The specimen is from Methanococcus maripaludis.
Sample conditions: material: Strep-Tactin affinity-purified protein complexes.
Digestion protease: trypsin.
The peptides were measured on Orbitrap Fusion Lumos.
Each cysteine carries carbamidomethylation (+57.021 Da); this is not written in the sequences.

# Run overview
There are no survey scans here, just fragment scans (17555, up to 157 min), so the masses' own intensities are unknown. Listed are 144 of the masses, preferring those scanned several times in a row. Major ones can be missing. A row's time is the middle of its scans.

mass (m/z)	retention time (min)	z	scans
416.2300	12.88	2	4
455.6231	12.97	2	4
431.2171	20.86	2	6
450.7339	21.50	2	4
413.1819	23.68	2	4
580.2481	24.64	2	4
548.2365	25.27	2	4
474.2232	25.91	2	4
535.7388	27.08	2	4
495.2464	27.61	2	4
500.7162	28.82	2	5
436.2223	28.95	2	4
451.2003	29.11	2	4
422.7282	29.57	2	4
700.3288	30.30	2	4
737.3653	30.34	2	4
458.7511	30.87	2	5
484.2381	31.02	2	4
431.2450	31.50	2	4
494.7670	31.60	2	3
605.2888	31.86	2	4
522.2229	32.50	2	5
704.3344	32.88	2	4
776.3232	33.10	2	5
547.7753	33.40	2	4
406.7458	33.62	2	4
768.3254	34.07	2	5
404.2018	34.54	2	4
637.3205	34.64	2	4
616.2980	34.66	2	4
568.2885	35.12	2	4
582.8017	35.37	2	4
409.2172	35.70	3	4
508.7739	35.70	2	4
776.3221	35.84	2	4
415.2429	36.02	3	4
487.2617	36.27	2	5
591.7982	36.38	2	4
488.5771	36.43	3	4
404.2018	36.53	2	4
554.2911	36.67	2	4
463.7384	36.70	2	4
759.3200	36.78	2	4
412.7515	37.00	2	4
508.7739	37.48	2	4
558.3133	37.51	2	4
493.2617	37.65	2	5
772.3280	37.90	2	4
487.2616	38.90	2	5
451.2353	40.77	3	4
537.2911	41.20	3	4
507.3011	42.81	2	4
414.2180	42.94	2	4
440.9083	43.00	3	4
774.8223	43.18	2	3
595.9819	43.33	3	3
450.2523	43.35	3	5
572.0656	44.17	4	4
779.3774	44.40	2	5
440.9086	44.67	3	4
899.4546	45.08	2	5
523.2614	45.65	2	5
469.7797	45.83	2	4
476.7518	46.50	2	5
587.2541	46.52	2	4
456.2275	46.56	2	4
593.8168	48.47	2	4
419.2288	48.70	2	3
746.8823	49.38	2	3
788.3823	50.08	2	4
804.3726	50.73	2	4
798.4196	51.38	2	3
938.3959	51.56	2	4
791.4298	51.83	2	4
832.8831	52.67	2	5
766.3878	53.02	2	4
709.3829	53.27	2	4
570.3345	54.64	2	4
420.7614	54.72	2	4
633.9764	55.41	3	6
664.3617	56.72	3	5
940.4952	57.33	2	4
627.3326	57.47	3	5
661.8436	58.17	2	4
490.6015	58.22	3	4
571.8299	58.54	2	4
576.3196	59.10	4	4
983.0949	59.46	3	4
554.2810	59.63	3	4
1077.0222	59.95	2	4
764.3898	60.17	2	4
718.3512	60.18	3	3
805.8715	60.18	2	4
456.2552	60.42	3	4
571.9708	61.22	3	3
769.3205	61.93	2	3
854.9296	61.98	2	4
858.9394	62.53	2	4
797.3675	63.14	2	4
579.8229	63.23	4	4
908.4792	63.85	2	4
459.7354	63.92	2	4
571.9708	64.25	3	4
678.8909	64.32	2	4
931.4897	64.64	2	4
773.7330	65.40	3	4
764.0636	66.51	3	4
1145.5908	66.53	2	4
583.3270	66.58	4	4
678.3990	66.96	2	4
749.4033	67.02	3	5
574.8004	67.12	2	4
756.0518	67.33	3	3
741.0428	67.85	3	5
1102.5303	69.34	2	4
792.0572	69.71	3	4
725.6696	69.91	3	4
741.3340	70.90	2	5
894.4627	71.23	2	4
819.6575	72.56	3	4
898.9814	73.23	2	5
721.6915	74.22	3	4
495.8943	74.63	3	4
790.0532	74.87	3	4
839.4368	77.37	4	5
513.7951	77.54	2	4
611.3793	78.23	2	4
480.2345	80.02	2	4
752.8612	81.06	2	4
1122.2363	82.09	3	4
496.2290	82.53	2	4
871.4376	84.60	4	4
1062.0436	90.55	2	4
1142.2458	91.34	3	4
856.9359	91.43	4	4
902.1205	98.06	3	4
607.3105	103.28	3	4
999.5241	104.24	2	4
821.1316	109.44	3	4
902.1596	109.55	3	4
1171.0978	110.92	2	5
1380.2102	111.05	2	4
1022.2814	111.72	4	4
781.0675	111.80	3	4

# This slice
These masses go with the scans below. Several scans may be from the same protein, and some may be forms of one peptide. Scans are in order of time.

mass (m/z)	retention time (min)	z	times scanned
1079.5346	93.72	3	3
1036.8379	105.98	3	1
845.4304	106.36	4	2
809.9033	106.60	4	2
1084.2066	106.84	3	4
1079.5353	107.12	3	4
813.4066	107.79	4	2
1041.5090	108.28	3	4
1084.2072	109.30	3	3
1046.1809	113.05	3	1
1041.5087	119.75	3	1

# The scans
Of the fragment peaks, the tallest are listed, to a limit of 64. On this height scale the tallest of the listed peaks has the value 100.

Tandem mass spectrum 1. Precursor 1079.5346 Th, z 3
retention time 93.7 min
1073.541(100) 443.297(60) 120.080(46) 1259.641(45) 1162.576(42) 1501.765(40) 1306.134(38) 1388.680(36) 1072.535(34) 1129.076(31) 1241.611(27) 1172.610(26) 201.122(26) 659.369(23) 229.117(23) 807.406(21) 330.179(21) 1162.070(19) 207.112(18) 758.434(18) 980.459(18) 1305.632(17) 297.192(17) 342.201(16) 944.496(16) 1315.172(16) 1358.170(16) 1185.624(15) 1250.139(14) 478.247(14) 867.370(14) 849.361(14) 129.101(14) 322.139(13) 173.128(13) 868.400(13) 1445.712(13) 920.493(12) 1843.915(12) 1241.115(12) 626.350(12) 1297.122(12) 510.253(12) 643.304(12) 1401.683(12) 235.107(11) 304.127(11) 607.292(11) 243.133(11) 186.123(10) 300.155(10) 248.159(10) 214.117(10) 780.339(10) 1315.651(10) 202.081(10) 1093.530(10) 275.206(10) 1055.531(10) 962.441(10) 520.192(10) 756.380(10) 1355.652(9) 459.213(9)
Peptide candidates:
* LSFSSSEEIISNVENVLESVEGEVSEPAKK (confidence 99%)
Peak identities:
1073.541(100) [y10] 443.297(60) [y4] 120.080(46) [immonium F] 1259.641(45) [y12] 1162.576(42) [n/a] 1501.765(40) [y14] 1306.134(38) [y24-NH3^2] 1388.680(36) [y13] 1072.535(34) [y20^2] 1129.076(31) [y21^2] 1241.611(27) [n/a] 1172.610(26) [y11] 201.122(26) [b2] 659.369(23) [y6] 229.117(23) [int(VE)] 807.406(21) [n/a] 330.179(21) [b3-H2O] 1162.070(19) [n/a] 207.112(18) [int(SF-CO)] 758.434(18) [y7] 980.459(18) [b9] 1305.632(17) [n/a] 297.192(17) [int(PAK)] 342.201(16) [int(VLE)] 944.496(16) [y9] 1315.172(16) [n/a] 1358.170(16) [y25^2] 1185.624(15) [y22^2] 1250.139(14) [y23^2] 478.247(14) [n/a] 867.370(14) [b8] 849.361(14) [b8-H2O] 129.101(14) [y1-H2O] 322.139(13) [int(SFS)] 173.128(13) [a2] 868.400(13) [n/a] 1445.712(13) [n/a] 920.493(12) [n/a] 1843.915(12) [y17] 1241.115(12) [n/a] 626.350(12) [n/a] 1297.122(12) [n/a] 510.253(12) [n/a] 643.304(12) [n/a] 1401.683(12) [y26^2] 235.107(11) [int(SF)] 304.127(11) [int(SFS-H2O)] 607.292(11) [n/a] 243.133(11) [int(EI)] 186.123(10) [int(NV-CO)] 300.155(10) [n/a] 248.159(10) [n/a] 214.117(10) [int(NV)] 780.339(10) [n/a] 1315.651(10) [n/a] 202.081(10) [int(SN)] 1093.530(10) [b10] 275.206(10) [y2] 1055.531(10) [y10-H2O] 962.441(10) [b9-H2O] 520.192(10) [n/a] 756.380(10) [n/a] 1355.652(9) [n/a] 459.213(9) [n/a]

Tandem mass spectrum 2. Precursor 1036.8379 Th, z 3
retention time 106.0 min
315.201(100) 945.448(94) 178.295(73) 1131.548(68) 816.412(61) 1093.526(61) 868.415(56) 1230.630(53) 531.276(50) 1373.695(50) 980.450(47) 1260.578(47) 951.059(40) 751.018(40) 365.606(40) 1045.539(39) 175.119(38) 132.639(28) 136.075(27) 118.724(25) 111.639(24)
Against scan 1, the neutral mass is about 128.09 Da lighter. The peaks in common include scan 1's b9 and b10. Moved by the same mass: scan 1's y4 to 315.201 (y3 here), y6 to 531.276 (y5 here), y9 to 816.412 (y8 here), y10 to 945.448 (y9 here), y12 to 1131.548 (y11 here).
Peptide candidates:
* LSFSSSEEIISNVENVLESVEGEVSEPAK (confidence 90%)
Peak identities:
315.201(100) [y3] 945.448(94) [y9] 178.295(73) [n/a] 1131.548(68) [y11] 816.412(61) [y8] 1093.526(61) [b10] 868.415(56) [n/a] 1230.630(53) [n/a] 531.276(50) [y5] 1373.695(50) [y13] 980.450(47) [b9] 1260.578(47) [y12] 951.059(40) [n/a] 751.018(40) [n/a] 365.606(40) [n/a] 1045.539(39) [n/a] 175.119(38) [n/a] 132.639(28) [n/a] 136.075(27) [n/a] 118.724(25) [n/a] 111.639(24) [n/a]

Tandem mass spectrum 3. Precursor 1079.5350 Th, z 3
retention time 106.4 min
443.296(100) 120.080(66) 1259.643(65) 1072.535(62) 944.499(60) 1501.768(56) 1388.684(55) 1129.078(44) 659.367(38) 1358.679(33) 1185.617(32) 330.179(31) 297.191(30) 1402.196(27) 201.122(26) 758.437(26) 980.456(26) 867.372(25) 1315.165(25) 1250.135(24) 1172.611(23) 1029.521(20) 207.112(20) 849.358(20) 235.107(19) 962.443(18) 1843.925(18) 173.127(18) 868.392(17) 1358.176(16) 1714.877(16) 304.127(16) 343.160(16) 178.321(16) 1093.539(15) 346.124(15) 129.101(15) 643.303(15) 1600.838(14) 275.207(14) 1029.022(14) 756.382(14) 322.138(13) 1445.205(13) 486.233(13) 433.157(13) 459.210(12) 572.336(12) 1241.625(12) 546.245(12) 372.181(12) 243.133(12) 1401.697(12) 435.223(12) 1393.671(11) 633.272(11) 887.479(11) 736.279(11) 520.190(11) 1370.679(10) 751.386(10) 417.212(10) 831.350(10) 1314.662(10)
Same precursor as scan 1, but 13 min later. The peaks in common include scan 1's y14, y17, y20^2, y21^2, y22^2, y23^2, y25^2 and y26^2.
Peptide candidates:
* LSFSSSEEIISNVENVLESVEGEVSEPAKK (confidence 99%)
Peak identities:
443.296(100) [y4] 120.080(66) [immonium F] 1259.643(65) [y12] 1072.535(62) [y20^2] 944.499(60) [y9] 1501.768(56) [y14] 1388.684(55) [y13] 1129.078(44) [y21^2] 659.367(38) [y6] 1358.679(33) [y25^2 iso1] 1185.617(32) [y22^2] 330.179(31) [b3-H2O] 297.191(30) [int(PAK)] 1402.196(27) [y26^2 iso1] 201.122(26) [b2] 758.437(26) [y7] 980.456(26) [b9] 867.372(25) [b8] 1315.165(25) [y24^2 iso1] 1250.135(24) [y23^2] 1172.611(23) [y11] 1029.521(20) [y19^2 iso1] 207.112(20) [int(SF-CO)] 849.358(20) [b8-H2O] 235.107(19) [int(SF)] 962.443(18) [b9-H2O] 1843.925(18) [y17] 173.127(18) [a2] 868.392(17) [n/a] 1358.176(16) [y25^2] 1714.877(16) [y16] 304.127(16) [int(SFS-H2O)] 343.160(16) [int(NVE)] 178.321(16) [n/a] 1093.539(15) [b10] 346.124(15) [int(SEE)] 129.101(15) [y1-H2O] 643.303(15) [n/a] 1600.838(14) [y15] 275.207(14) [y2] 1029.022(14) [y19^2] 756.382(14) [n/a] 322.138(13) [int(SFS)] 1445.205(13) [y27^2] 486.233(13) [n/a] 433.157(13) [int(SSEE)] 459.210(12) [int(SEEI)] 572.336(12) [y5] 1241.625(12) [y12-H2O] 546.245(12) [n/a] 372.181(12) [n/a] 243.133(12) [int(EI)] 1401.697(12) [y26^2] 435.223(12) [b4] 1393.671(11) [b13] 633.272(11) [n/a] 887.479(11) [y8] 736.279(11) [n/a] 520.190(11) [n/a] 1370.679(10) [y13-H2O] 751.386(10) [y14^2] 417.212(10) [b4-H2O] 831.350(10) [n/a] 1314.662(10) [y24^2]

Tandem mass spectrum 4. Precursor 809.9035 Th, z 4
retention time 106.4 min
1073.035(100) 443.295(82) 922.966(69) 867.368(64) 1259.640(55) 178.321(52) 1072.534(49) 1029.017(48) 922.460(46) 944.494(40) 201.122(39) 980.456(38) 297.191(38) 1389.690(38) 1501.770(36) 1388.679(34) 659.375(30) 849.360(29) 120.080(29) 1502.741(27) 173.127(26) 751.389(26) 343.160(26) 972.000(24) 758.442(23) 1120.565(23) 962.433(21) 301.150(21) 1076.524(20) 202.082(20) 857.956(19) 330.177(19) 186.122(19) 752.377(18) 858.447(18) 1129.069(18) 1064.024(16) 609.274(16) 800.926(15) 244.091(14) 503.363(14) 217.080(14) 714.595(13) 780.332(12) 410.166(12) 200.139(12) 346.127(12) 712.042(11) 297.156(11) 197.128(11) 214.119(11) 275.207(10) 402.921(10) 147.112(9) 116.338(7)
Same neutral mass as scan 3, in a different charge state and at about the same time. Recurring here: that scan's y9, y12, y13, y14, y14^2, y19^2, y20^2 and y21^2.
Peptide candidates:
* LSFSSSEEIISNVENVLESVEGEVSEPAKK (confidence 99%)
Peak identities:
1073.035(100) [y20^2 iso1] 443.295(82) [y4] 922.966(69) [y17^2 iso1] 867.368(64) [b8] 1259.640(55) [y12] 178.321(52) [n/a] 1072.534(49) [y20^2] 1029.017(48) [y19^2] 922.460(46) [y17^2] 944.494(40) [y9] 201.122(39) [b2] 980.456(38) [b9] 297.191(38) [int(PAK)] 1389.690(38) [y13 iso1] 1501.770(36) [y14] 1388.679(34) [y13] 659.375(30) [y6] 849.360(29) [b8-H2O] 120.080(29) [immonium F] 1502.741(27) [n/a] 173.127(26) [a2] 751.389(26) [y14^2] 343.160(26) [int(NVE)] 972.000(24) [y18^2] 758.442(23) [y7] 1120.565(23) [y21-NH3^2] 962.433(21) [b9-H2O] 301.150(21) [int(SNV)] 1076.524(20) [n/a] 202.082(20) [int(SN)] 857.956(19) [y16^2] 330.177(19) [b3-H2O] 186.122(19) [int(NV-CO)] 752.377(18) [n/a] 858.447(18) [n/a] 1129.069(18) [y21^2] 1064.024(16) [y20-NH3^2] 609.274(16) [b6] 800.926(15) [y15^2] 244.091(14) [int(EN)] 503.363(14) [n/a] 217.080(14) [int(SE)] 714.595(13) [n/a] 780.332(12) [n/a] 410.166(12) [n/a] 200.139(12) [int(AK)] 346.127(12) [n/a] 712.042(11) [n/a] 297.156(11) [n/a] 197.128(11) [n/a] 214.119(11) [int(NV)] 275.207(10) [y2] 402.921(10) [n/a] 147.112(9) [y1] 116.338(7) [n/a]

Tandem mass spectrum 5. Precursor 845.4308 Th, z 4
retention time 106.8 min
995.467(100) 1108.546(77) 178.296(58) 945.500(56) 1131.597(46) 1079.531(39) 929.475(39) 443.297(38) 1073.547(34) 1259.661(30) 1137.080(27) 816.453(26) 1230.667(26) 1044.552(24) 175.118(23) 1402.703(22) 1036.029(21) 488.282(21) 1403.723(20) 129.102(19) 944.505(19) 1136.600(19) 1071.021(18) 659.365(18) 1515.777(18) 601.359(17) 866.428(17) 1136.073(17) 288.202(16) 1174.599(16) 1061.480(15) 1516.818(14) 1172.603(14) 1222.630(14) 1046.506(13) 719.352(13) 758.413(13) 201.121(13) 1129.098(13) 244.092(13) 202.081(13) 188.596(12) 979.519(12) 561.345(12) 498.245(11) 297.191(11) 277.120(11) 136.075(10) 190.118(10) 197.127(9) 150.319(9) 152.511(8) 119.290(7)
Compared with scan 4, the neutral mass is about 142.11 Da heavier. The peaks in common include scan 4's y4, y6, y9 and y12.
Peptide candidates:
* KLSFSSSEEIISNVENVLE[+14.0157]SVEGEVSEPAKK (confidence 85%)
Peak identities:
995.467(100) [b9] 1108.546(77) [b10] 178.296(58) [n/a] 945.500(56) [n/a] 1131.597(46) [n/a] 1079.531(39) [y20^2] 929.475(39) [y17^2] 443.297(38) [y4] 1073.547(34) [y10] 1259.661(30) [y12] 1137.080(27) [n/a] 816.453(26) [n/a] 1230.667(26) [n/a] 1044.552(24) [n/a] 175.118(23) [n/a] 1402.703(22) [y13] 1036.029(21) [y19^2] 488.282(21) [n/a] 1403.723(20) [n/a] 129.102(19) [y1-H2O] 944.505(19) [y9] 1136.600(19) [n/a] 1071.021(18) [y20-NH3^2] 659.365(18) [y6] 1515.777(18) [y14] 601.359(17) [n/a] 866.428(17) [b8] 1136.073(17) [y21^2] 288.202(16) [n/a] 1174.599(16) [n/a] 1061.480(15) [n/a] 1516.818(14) [n/a] 1172.603(14) [y11] 1222.630(14) [n/a] 1046.506(13) [y29^3] 719.352(13) [n/a] 758.413(13) [y14^2] 201.121(13) [n/a] 1129.098(13) [n/a] 244.092(13) [int(EN)] 202.081(13) [int(SN)] 188.596(12) [n/a] 979.519(12) [n/a] 561.345(12) [n/a] 498.245(11) [b9^2] 297.191(11) [int(PAK)] 277.120(11) [n/a] 136.075(10) [n/a] 190.118(10) [n/a] 197.127(9) [n/a] 150.319(9) [n/a] 152.511(8) [n/a] 119.290(7) [n/a]

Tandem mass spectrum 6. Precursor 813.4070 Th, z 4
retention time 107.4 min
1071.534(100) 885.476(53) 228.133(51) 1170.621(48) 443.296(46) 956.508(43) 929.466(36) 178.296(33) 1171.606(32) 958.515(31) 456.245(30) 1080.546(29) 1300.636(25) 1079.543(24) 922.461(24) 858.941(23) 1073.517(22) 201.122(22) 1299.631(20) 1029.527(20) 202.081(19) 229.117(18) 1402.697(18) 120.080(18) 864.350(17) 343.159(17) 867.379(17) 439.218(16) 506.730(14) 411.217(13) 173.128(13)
Peptide candidates:
* LSFSSSEEIISNVENVLESVEGEVSE[+14.0157]PAKK (confidence 20%)
* LSFSSSEEIISNVENVLESVEGE[+14.0157]VSEPAKK (confidence 20%)
Same sequence; the site is what is uncertain.
Peak identities (top candidate):
1071.534(100) [n/a] 885.476(53) [n/a] 228.133(51) [n/a] 1170.621(48) [n/a] 443.296(46) [y4] 956.508(43) [n/a] 929.466(36) [y17^2] 178.296(33) [n/a] 1171.606(32) [n/a] 958.515(31) [y9] 456.245(30) [int(ENVL)] 1080.546(29) [n/a] 1300.636(25) [n/a] 1079.543(24) [y20^2] 922.461(24) [n/a] 858.941(23) [n/a] 1073.517(22) [n/a] 201.122(22) [b2] 1299.631(20) [n/a] 1029.527(20) [n/a] 202.081(19) [n/a] 229.117(18) [n/a] 1402.697(18) [y13] 120.080(18) [immonium F] 864.350(17) [n/a] 343.159(17) [int(NVE)] 867.379(17) [n/a] 439.218(16) [n/a] 506.730(14) [n/a] 411.217(13) [n/a] 173.128(13) [a2]

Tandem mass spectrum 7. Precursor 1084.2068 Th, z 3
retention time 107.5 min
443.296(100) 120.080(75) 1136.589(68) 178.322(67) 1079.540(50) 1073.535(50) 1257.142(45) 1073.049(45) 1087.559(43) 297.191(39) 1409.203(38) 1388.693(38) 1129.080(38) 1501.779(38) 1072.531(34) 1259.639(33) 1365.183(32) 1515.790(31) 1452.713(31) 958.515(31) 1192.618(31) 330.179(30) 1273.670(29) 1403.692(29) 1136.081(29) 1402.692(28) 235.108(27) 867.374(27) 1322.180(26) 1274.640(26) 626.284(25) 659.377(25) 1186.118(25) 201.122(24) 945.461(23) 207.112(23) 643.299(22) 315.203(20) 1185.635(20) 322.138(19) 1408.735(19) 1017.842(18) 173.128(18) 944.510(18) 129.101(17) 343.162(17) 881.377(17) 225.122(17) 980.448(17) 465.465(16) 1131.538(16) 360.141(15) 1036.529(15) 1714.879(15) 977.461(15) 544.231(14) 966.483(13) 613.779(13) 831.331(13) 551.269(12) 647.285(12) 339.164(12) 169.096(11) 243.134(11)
Peptide candidates:
* LSFSSSEEIISNVE[+14.0157]NVLESVEGEVSEPAKK (confidence 30%)
Peak identities:
443.296(100) [y4] 120.080(75) [immonium F] 1136.589(68) [y21^2 iso1] 178.322(67) [n/a] 1079.540(50) [y20^2] 1073.535(50) [y10] 1257.142(45) [y23^2] 1073.049(45) [n/a] 1087.559(43) [n/a] 297.191(39) [int(PAK)] 1409.203(38) [n/a] 1388.693(38) [y13] 1129.080(38) [n/a] 1501.779(38) [y14] 1072.531(34) [n/a] 1259.639(33) [y12] 1365.183(32) [y25^2] 1515.790(31) [n/a] 1452.713(31) [n/a] 958.515(31) [n/a] 1192.618(31) [y22^2] 330.179(30) [b3-H2O] 1273.670(29) [n/a] 1403.692(29) [n/a] 1136.081(29) [y21^2] 1402.692(28) [n/a] 235.108(27) [n/a] 867.374(27) [b8] 1322.180(26) [n/a] 1274.640(26) [n/a] 626.284(25) [n/a] 659.377(25) [y6] 1186.118(25) [n/a] 201.122(24) [b2] 945.461(23) [n/a] 207.112(23) [n/a] 643.299(22) [n/a] 315.203(20) [n/a] 1185.635(20) [n/a] 322.138(19) [int(SFS)] 1408.735(19) [n/a] 1017.842(18) [n/a] 173.128(18) [a2] 944.510(18) [y9] 129.101(17) [y1-H2O] 343.162(17) [n/a] 881.377(17) [n/a] 225.122(17) [n/a] 980.448(17) [b9] 465.465(16) [n/a] 1131.538(16) [n/a] 360.141(15) [n/a] 1036.529(15) [n/a] 1714.879(15) [y16] 977.461(15) [n/a] 544.231(14) [n/a] 966.483(13) [n/a] 613.779(13) [n/a] 831.331(13) [n/a] 551.269(12) [n/a] 647.285(12) [n/a] 339.164(12) [n/a] 169.096(11) [n/a] 243.134(11) [n/a]

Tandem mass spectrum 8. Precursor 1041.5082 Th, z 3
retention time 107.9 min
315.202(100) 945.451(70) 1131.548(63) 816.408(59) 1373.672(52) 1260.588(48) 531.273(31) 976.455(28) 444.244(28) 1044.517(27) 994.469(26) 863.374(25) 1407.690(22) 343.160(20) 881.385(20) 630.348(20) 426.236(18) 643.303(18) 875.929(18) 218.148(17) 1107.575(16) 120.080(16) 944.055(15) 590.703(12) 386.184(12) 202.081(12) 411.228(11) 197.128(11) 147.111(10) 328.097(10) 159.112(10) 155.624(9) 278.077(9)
Peptide candidates:
* LSFSSSE[+14.0157]EIISNVENVLESVEGEVSEPAK (confidence 40%)
* LSFSSSEE[+14.0157]IISNVENVLESVEGEVSEPAK (confidence 40%)
Same sequence; the site is what is uncertain.
Peak identities (top candidate):
315.202(100) [y3] 945.451(70) [y9] 1131.548(63) [y11] 816.408(59) [y8] 1373.672(52) [y13] 1260.588(48) [y12] 531.273(31) [y5] 976.455(28) [b9-H2O] 444.244(28) [y4] 1044.517(27) [y10] 994.469(26) [b9] 863.374(25) [b8-H2O] 1407.690(22) [b13] 343.160(20) [int(NVE)] 881.385(20) [b8] 630.348(20) [y6] 426.236(18) [y4-H2O] 643.303(18) [n/a] 875.929(18) [n/a] 218.148(17) [y2] 1107.575(16) [n/a] 120.080(16) [immonium F] 944.055(15) [n/a] 590.703(12) [n/a] 386.184(12) [n/a] 202.081(12) [int(SN)] 411.228(11) [n/a] 197.128(11) [n/a] 147.111(10) [y1] 328.097(10) [n/a] 159.112(10) [n/a] 155.624(9) [n/a] 278.077(9) [n/a]

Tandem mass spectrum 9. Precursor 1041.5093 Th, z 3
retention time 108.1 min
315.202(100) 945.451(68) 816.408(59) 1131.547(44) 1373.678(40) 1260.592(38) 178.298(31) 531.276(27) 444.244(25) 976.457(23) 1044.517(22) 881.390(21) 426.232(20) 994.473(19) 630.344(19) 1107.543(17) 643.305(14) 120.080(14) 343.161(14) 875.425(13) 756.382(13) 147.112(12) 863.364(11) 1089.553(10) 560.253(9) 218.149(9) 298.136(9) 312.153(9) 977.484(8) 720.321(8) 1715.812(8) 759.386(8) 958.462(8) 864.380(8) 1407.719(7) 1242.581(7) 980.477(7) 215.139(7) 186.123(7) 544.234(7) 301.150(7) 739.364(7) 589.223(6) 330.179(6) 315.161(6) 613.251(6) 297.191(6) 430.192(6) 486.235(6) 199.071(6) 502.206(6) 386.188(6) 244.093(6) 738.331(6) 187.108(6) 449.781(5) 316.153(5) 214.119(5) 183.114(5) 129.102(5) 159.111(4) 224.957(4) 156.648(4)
Against scan 2, this peptide measures about 14.01 Da heavier. The peaks in common include that scan's y3, y5, y8, y9, y11, y12 and y13. Moved by the same mass: that scan's b9 to 994.473, b10 to 1107.543.
Peptide candidates:
* LSFSSSEE[+14.0157]IISNVENVLESVEGEVSEPAK (confidence 90%)
Peak identities:
315.202(100) [y3] 945.451(68) [y9] 816.408(59) [y8] 1131.547(44) [y11] 1373.678(40) [y13] 1260.592(38) [y12] 178.298(31) [n/a] 531.276(27) [y5] 444.244(25) [y4] 976.457(23) [b9-H2O] 1044.517(22) [y10] 881.390(21) [b8] 426.232(20) [y4-H2O] 994.473(19) [b9] 630.344(19) [y6] 1107.543(17) [b10] 643.305(14) [n/a] 120.080(14) [immonium F] 343.161(14) [int(NVE)] 875.425(13) [n/a] 756.382(13) [n/a] 147.112(12) [y1] 863.364(11) [n/a] 1089.553(10) [b10-H2O] 560.253(9) [n/a] 218.149(9) [y2] 298.136(9) [int(EPA)] 312.153(9) [n/a] 977.484(8) [n/a] 720.321(8) [b7-H2O] 1715.812(8) [n/a] 759.386(8) [y7] 958.462(8) [n/a] 864.380(8) [n/a] 1407.719(7) [n/a] 1242.581(7) [y12-H2O] 980.477(7) [n/a] 215.139(7) [n/a] 186.123(7) [int(NV-CO)] 544.234(7) [n/a] 301.150(7) [int(SNV)] 739.364(7) [n/a] 589.223(6) [n/a] 330.179(6) [b3-H2O] 315.161(6) [n/a] 613.251(6) [n/a] 297.191(6) [y3-H2O] 430.192(6) [int(SNVE)] 486.235(6) [n/a] 199.071(6) [n/a] 502.206(6) [n/a] 386.188(6) [n/a] 244.093(6) [int(EN)] 738.331(6) [b7] 187.108(6) [int(SV)] 449.781(5) [n/a] 316.153(5) [n/a] 214.119(5) [int(NV)] 183.114(5) [b2-H2O] 129.102(5) [y1-H2O] 159.111(4) [int(SV-CO)] 224.957(4) [n/a] 156.648(4) [n/a]

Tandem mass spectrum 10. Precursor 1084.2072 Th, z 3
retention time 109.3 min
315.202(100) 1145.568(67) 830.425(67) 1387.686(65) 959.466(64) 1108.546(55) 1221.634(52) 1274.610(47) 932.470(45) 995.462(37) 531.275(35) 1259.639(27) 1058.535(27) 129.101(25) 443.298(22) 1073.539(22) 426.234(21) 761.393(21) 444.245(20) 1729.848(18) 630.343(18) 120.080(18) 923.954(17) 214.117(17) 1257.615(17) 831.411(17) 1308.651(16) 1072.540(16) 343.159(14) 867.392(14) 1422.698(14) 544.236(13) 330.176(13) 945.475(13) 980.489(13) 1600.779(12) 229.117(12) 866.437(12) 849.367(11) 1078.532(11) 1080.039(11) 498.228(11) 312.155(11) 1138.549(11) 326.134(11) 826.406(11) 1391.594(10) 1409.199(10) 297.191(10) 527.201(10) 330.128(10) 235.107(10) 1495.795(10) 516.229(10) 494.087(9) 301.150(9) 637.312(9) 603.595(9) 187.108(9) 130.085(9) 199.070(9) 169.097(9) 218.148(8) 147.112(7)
Against scan 9, this peptide measures about 128.09 Da heavier. The peaks in common include that scan's y1, y2, y3, y4, y5 and y6. Shifted by that mass: scan 9's b7 to 866.437 (b8 here).
Peptide candidates:
* KLSFSSSEEIISNVENVLESVEGE[+14.0157]VSEPAK (confidence 85%)
Peak identities:
315.202(100) [y3] 1145.568(67) [y11] 830.425(67) [y8] 1387.686(65) [y13] 959.466(64) [y9] 1108.546(55) [b10] 1221.634(52) [b11] 1274.610(47) [y12] 932.470(45) [b17^2] 995.462(37) [b9] 531.275(35) [y5] 1259.639(27) [n/a] 1058.535(27) [y10] 129.101(25) [y1-H2O] 443.298(22) [n/a] 1073.539(22) [n/a] 426.234(21) [y4-H2O] 761.393(21) [b14^2] 444.245(20) [y4] 1729.848(18) [y16] 630.343(18) [y6] 120.080(18) [immonium F] 923.954(17) [b17-NH3^2] 214.117(17) [y4-NH3^2] 1257.615(17) [y23^2] 831.411(17) [n/a] 1308.651(16) [b12] 1072.540(16) [n/a] 343.159(14) [int(NVE)] 867.392(14) [n/a] 1422.698(14) [b13] 544.236(13) [n/a] 330.176(13) [n/a] 945.475(13) [n/a] 980.489(13) [b18-NH3^2] 1600.779(12) [y15] 229.117(12) [int(VE)] 866.437(12) [b8] 849.367(11) [n/a] 1078.532(11) [prec-NH3^3] 1080.039(11) [n/a] 498.228(11) [b9^2] 312.155(11) [n/a] 1138.549(11) [n/a] 326.134(11) [n/a] 826.406(11) [n/a] 1391.594(10) [n/a] 1409.199(10) [n/a] 297.191(10) [y3-H2O] 527.201(10) [n/a] 330.128(10) [int(EGE[+14.0157])] 235.107(10) [int(SF)] 1495.795(10) [n/a] 516.229(10) [n/a] 494.087(9) [n/a] 301.150(9) [int(SNV)] 637.312(9) [n/a] 603.595(9) [n/a] 187.108(9) [int(SV)] 130.085(9) [y1-NH3] 199.070(9) [n/a] 169.097(9) [int(PA)] 218.148(8) [y2] 147.112(7) [y1]

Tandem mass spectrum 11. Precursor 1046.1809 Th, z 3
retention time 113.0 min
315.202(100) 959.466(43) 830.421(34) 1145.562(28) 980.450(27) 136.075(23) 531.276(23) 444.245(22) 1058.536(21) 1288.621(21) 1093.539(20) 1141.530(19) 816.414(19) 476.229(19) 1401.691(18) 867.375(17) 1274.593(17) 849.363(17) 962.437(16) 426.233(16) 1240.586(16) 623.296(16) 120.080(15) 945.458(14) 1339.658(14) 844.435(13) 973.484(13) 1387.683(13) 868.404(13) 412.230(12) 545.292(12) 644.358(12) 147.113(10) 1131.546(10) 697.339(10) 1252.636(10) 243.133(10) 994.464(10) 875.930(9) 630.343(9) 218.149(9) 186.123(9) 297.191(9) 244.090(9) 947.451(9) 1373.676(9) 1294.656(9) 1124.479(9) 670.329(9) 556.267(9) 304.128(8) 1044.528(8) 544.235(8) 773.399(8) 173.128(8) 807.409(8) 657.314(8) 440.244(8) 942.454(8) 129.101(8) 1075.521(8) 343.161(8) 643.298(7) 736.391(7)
Relative to scan 9, the neutral mass is about 14.01 Da heavier. The peaks in common include that scan's y1, y2, y3, y4, y5 and y6. Moved by the same mass: scan 9's y7 to 773.399, y8 to 830.421, y9 to 959.466, y10 to 1058.536, y11 to 1145.562.
Peptide candidates:
* LSFSSSEEIISNVENVLE[+14.0157]SVEGE[+14.0157]VSEPAK (confidence 55%)
* LSFSSSEEIISNVE[+14.0157]NVLESVEGE[+14.0157]VSEPAK (confidence 30%)
Same sequence; the site is what is uncertain.
Peak identities (top candidate):
315.202(100) [y3] 959.466(43) [y9] 830.421(34) [y8] 1145.562(28) [y11] 980.450(27) [b9] 136.075(23) [n/a] 531.276(23) [y5] 444.245(22) [y4] 1058.536(21) [y10] 1288.621(21) [y12] 1093.539(20) [b10] 1141.530(19) [n/a] 816.414(19) [n/a] 476.229(19) [n/a] 1401.691(18) [y13] 867.375(17) [b8] 1274.593(17) [n/a] 849.363(17) [b8-H2O] 962.437(16) [b9-H2O] 426.233(16) [y4-H2O] 1240.586(16) [n/a] 623.296(16) [n/a] 120.080(15) [immonium F] 945.458(14) [n/a] 1339.658(14) [n/a] 844.435(13) [n/a] 973.484(13) [n/a] 1387.683(13) [n/a] 868.404(13) [n/a] 412.230(12) [n/a] 545.292(12) [n/a] 644.358(12) [n/a] 147.113(10) [y1] 1131.546(10) [n/a] 697.339(10) [n/a] 1252.636(10) [n/a] 243.133(10) [int(EI)] 994.464(10) [n/a] 875.930(9) [n/a] 630.343(9) [y6] 218.149(9) [y2] 186.123(9) [n/a] 297.191(9) [y3-H2O] 244.090(9) [int(EN)] 947.451(9) [n/a] 1373.676(9) [n/a] 1294.656(9) [n/a] 1124.479(9) [n/a] 670.329(9) [n/a] 556.267(9) [n/a] 304.128(8) [n/a] 1044.528(8) [n/a] 544.235(8) [n/a] 773.399(8) [y7] 173.128(8) [a2] 807.409(8) [n/a] 657.314(8) [n/a] 440.244(8) [n/a] 942.454(8) [n/a] 129.101(8) [y1-H2O] 1075.521(8) [b10-H2O] 343.161(8) [int(NVE)] 643.298(7) [n/a] 736.391(7) [n/a]

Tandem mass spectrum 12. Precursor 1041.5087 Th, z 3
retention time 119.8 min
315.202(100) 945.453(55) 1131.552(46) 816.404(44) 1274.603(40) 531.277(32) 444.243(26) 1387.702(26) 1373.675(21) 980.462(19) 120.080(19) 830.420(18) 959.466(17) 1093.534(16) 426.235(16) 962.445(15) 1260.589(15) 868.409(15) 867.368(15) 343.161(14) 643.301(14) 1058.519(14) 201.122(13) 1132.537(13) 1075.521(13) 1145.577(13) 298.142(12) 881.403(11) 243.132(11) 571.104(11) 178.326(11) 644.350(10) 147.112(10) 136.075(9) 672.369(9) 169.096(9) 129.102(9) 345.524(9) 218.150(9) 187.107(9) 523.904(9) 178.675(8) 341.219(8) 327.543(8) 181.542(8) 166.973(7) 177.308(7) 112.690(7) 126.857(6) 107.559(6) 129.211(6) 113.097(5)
Peptide candidates:
* LSFSSSEEIISNVENVLE[+14.0157]SVEGEVSEPAK (confidence 30%)
* LSFSSSEEIISNVENVLESVE[+14.0157]GEVSEPAK (confidence 25%)
* LSFSSSEEIISNVE[+14.0157]NVLESVEGEVSEPAK (confidence 20%)
* LSFSSSEEIISNVENVLESVEGE[+14.0157]VSEPAK (confidence 10%)
Same sequence; the site is what is uncertain.
Peak identities (top candidate):
315.202(100) [y3] 945.453(55) [y9] 1131.552(46) [y11] 816.404(44) [y8] 1274.603(40) [y12] 531.277(32) [y5] 444.243(26) [y4] 1387.702(26) [y13] 1373.675(21) [n/a] 980.462(19) [b9] 120.080(19) [immonium F] 830.420(18) [n/a] 959.466(17) [n/a] 1093.534(16) [b10] 426.235(16) [y4-H2O] 962.445(15) [b9-H2O] 1260.589(15) [n/a] 868.409(15) [n/a] 867.368(15) [b8] 343.161(14) [int(NVE)] 643.301(14) [n/a] 1058.519(14) [n/a] 201.122(13) [b2] 1132.537(13) [n/a] 1075.521(13) [b10-H2O] 1145.577(13) [n/a] 298.142(12) [int(EPA)] 881.403(11) [n/a] 243.132(11) [int(EI)] 571.104(11) [n/a] 178.326(11) [n/a] 644.350(10) [n/a] 147.112(10) [y1] 136.075(9) [n/a] 672.369(9) [n/a] 169.096(9) [int(PA)] 129.102(9) [y1-H2O] 345.524(9) [n/a] 218.150(9) [y2] 187.107(9) [int(SV)] 523.904(9) [n/a] 178.675(8) [n/a] 341.219(8) [n/a] 327.543(8) [n/a] 181.542(8) [n/a] 166.973(7) [n/a] 177.308(7) [n/a] 112.690(7) [n/a] 126.857(6) [n/a] 107.559(6) [n/a] 129.211(6) [n/a] 113.097(5) [n/a]

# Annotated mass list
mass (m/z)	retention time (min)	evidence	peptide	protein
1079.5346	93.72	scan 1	LSFSSSEEIISNVENVLESVEGEVSEPAKK	atpI
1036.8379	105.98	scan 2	LSFSSSEEIISNVENVLESVEGEVSEPAK	atpI
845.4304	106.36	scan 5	KLSFSSSEEIISNVENVLE[+14.0157]SVEGEVSEPAKK	atpI
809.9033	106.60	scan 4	LSFSSSEEIISNVENVLESVEGEVSEPAKK	atpI
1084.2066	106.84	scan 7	LSFSSSEEIISNVE[+14.0157]NVLESVEGEVSEPAKK (only a guess)	atpI, if the peptide is right
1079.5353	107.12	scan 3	LSFSSSEEIISNVENVLESVEGEVSEPAKK	atpI
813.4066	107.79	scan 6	LSFSSSEEIISNVENVLESVEGEVSE[+14.0157]PAKK (only a guess)	atpI, if the peptide is right
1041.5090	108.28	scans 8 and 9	LSFSSSEE[+14.0157]IISNVENVLESVEGEVSEPAK	atpI
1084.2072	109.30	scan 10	KLSFSSSEEIISNVENVLESVEGE[+14.0157]VSEPAK	atpI
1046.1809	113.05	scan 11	LSFSSSEEIISNVENVLE[+14.0157]SVEGE[+14.0157]VSEPAK (uncertain)	atpI, if the peptide is right
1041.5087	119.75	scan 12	LSFSSSEEIISNVENVLE[+14.0157]SVEGEVSEPAK (site uncertain)	atpI

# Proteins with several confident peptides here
- Scans 1, 2, 3, 4, 5, 9, 10 and 12: 4 peptides of A-type ATP synthase subunit I (atpI, Q6LYF2). These scans cover residues 99-129 of its 686 residues. Scans 6, 7, 8 and 11 may belong here too.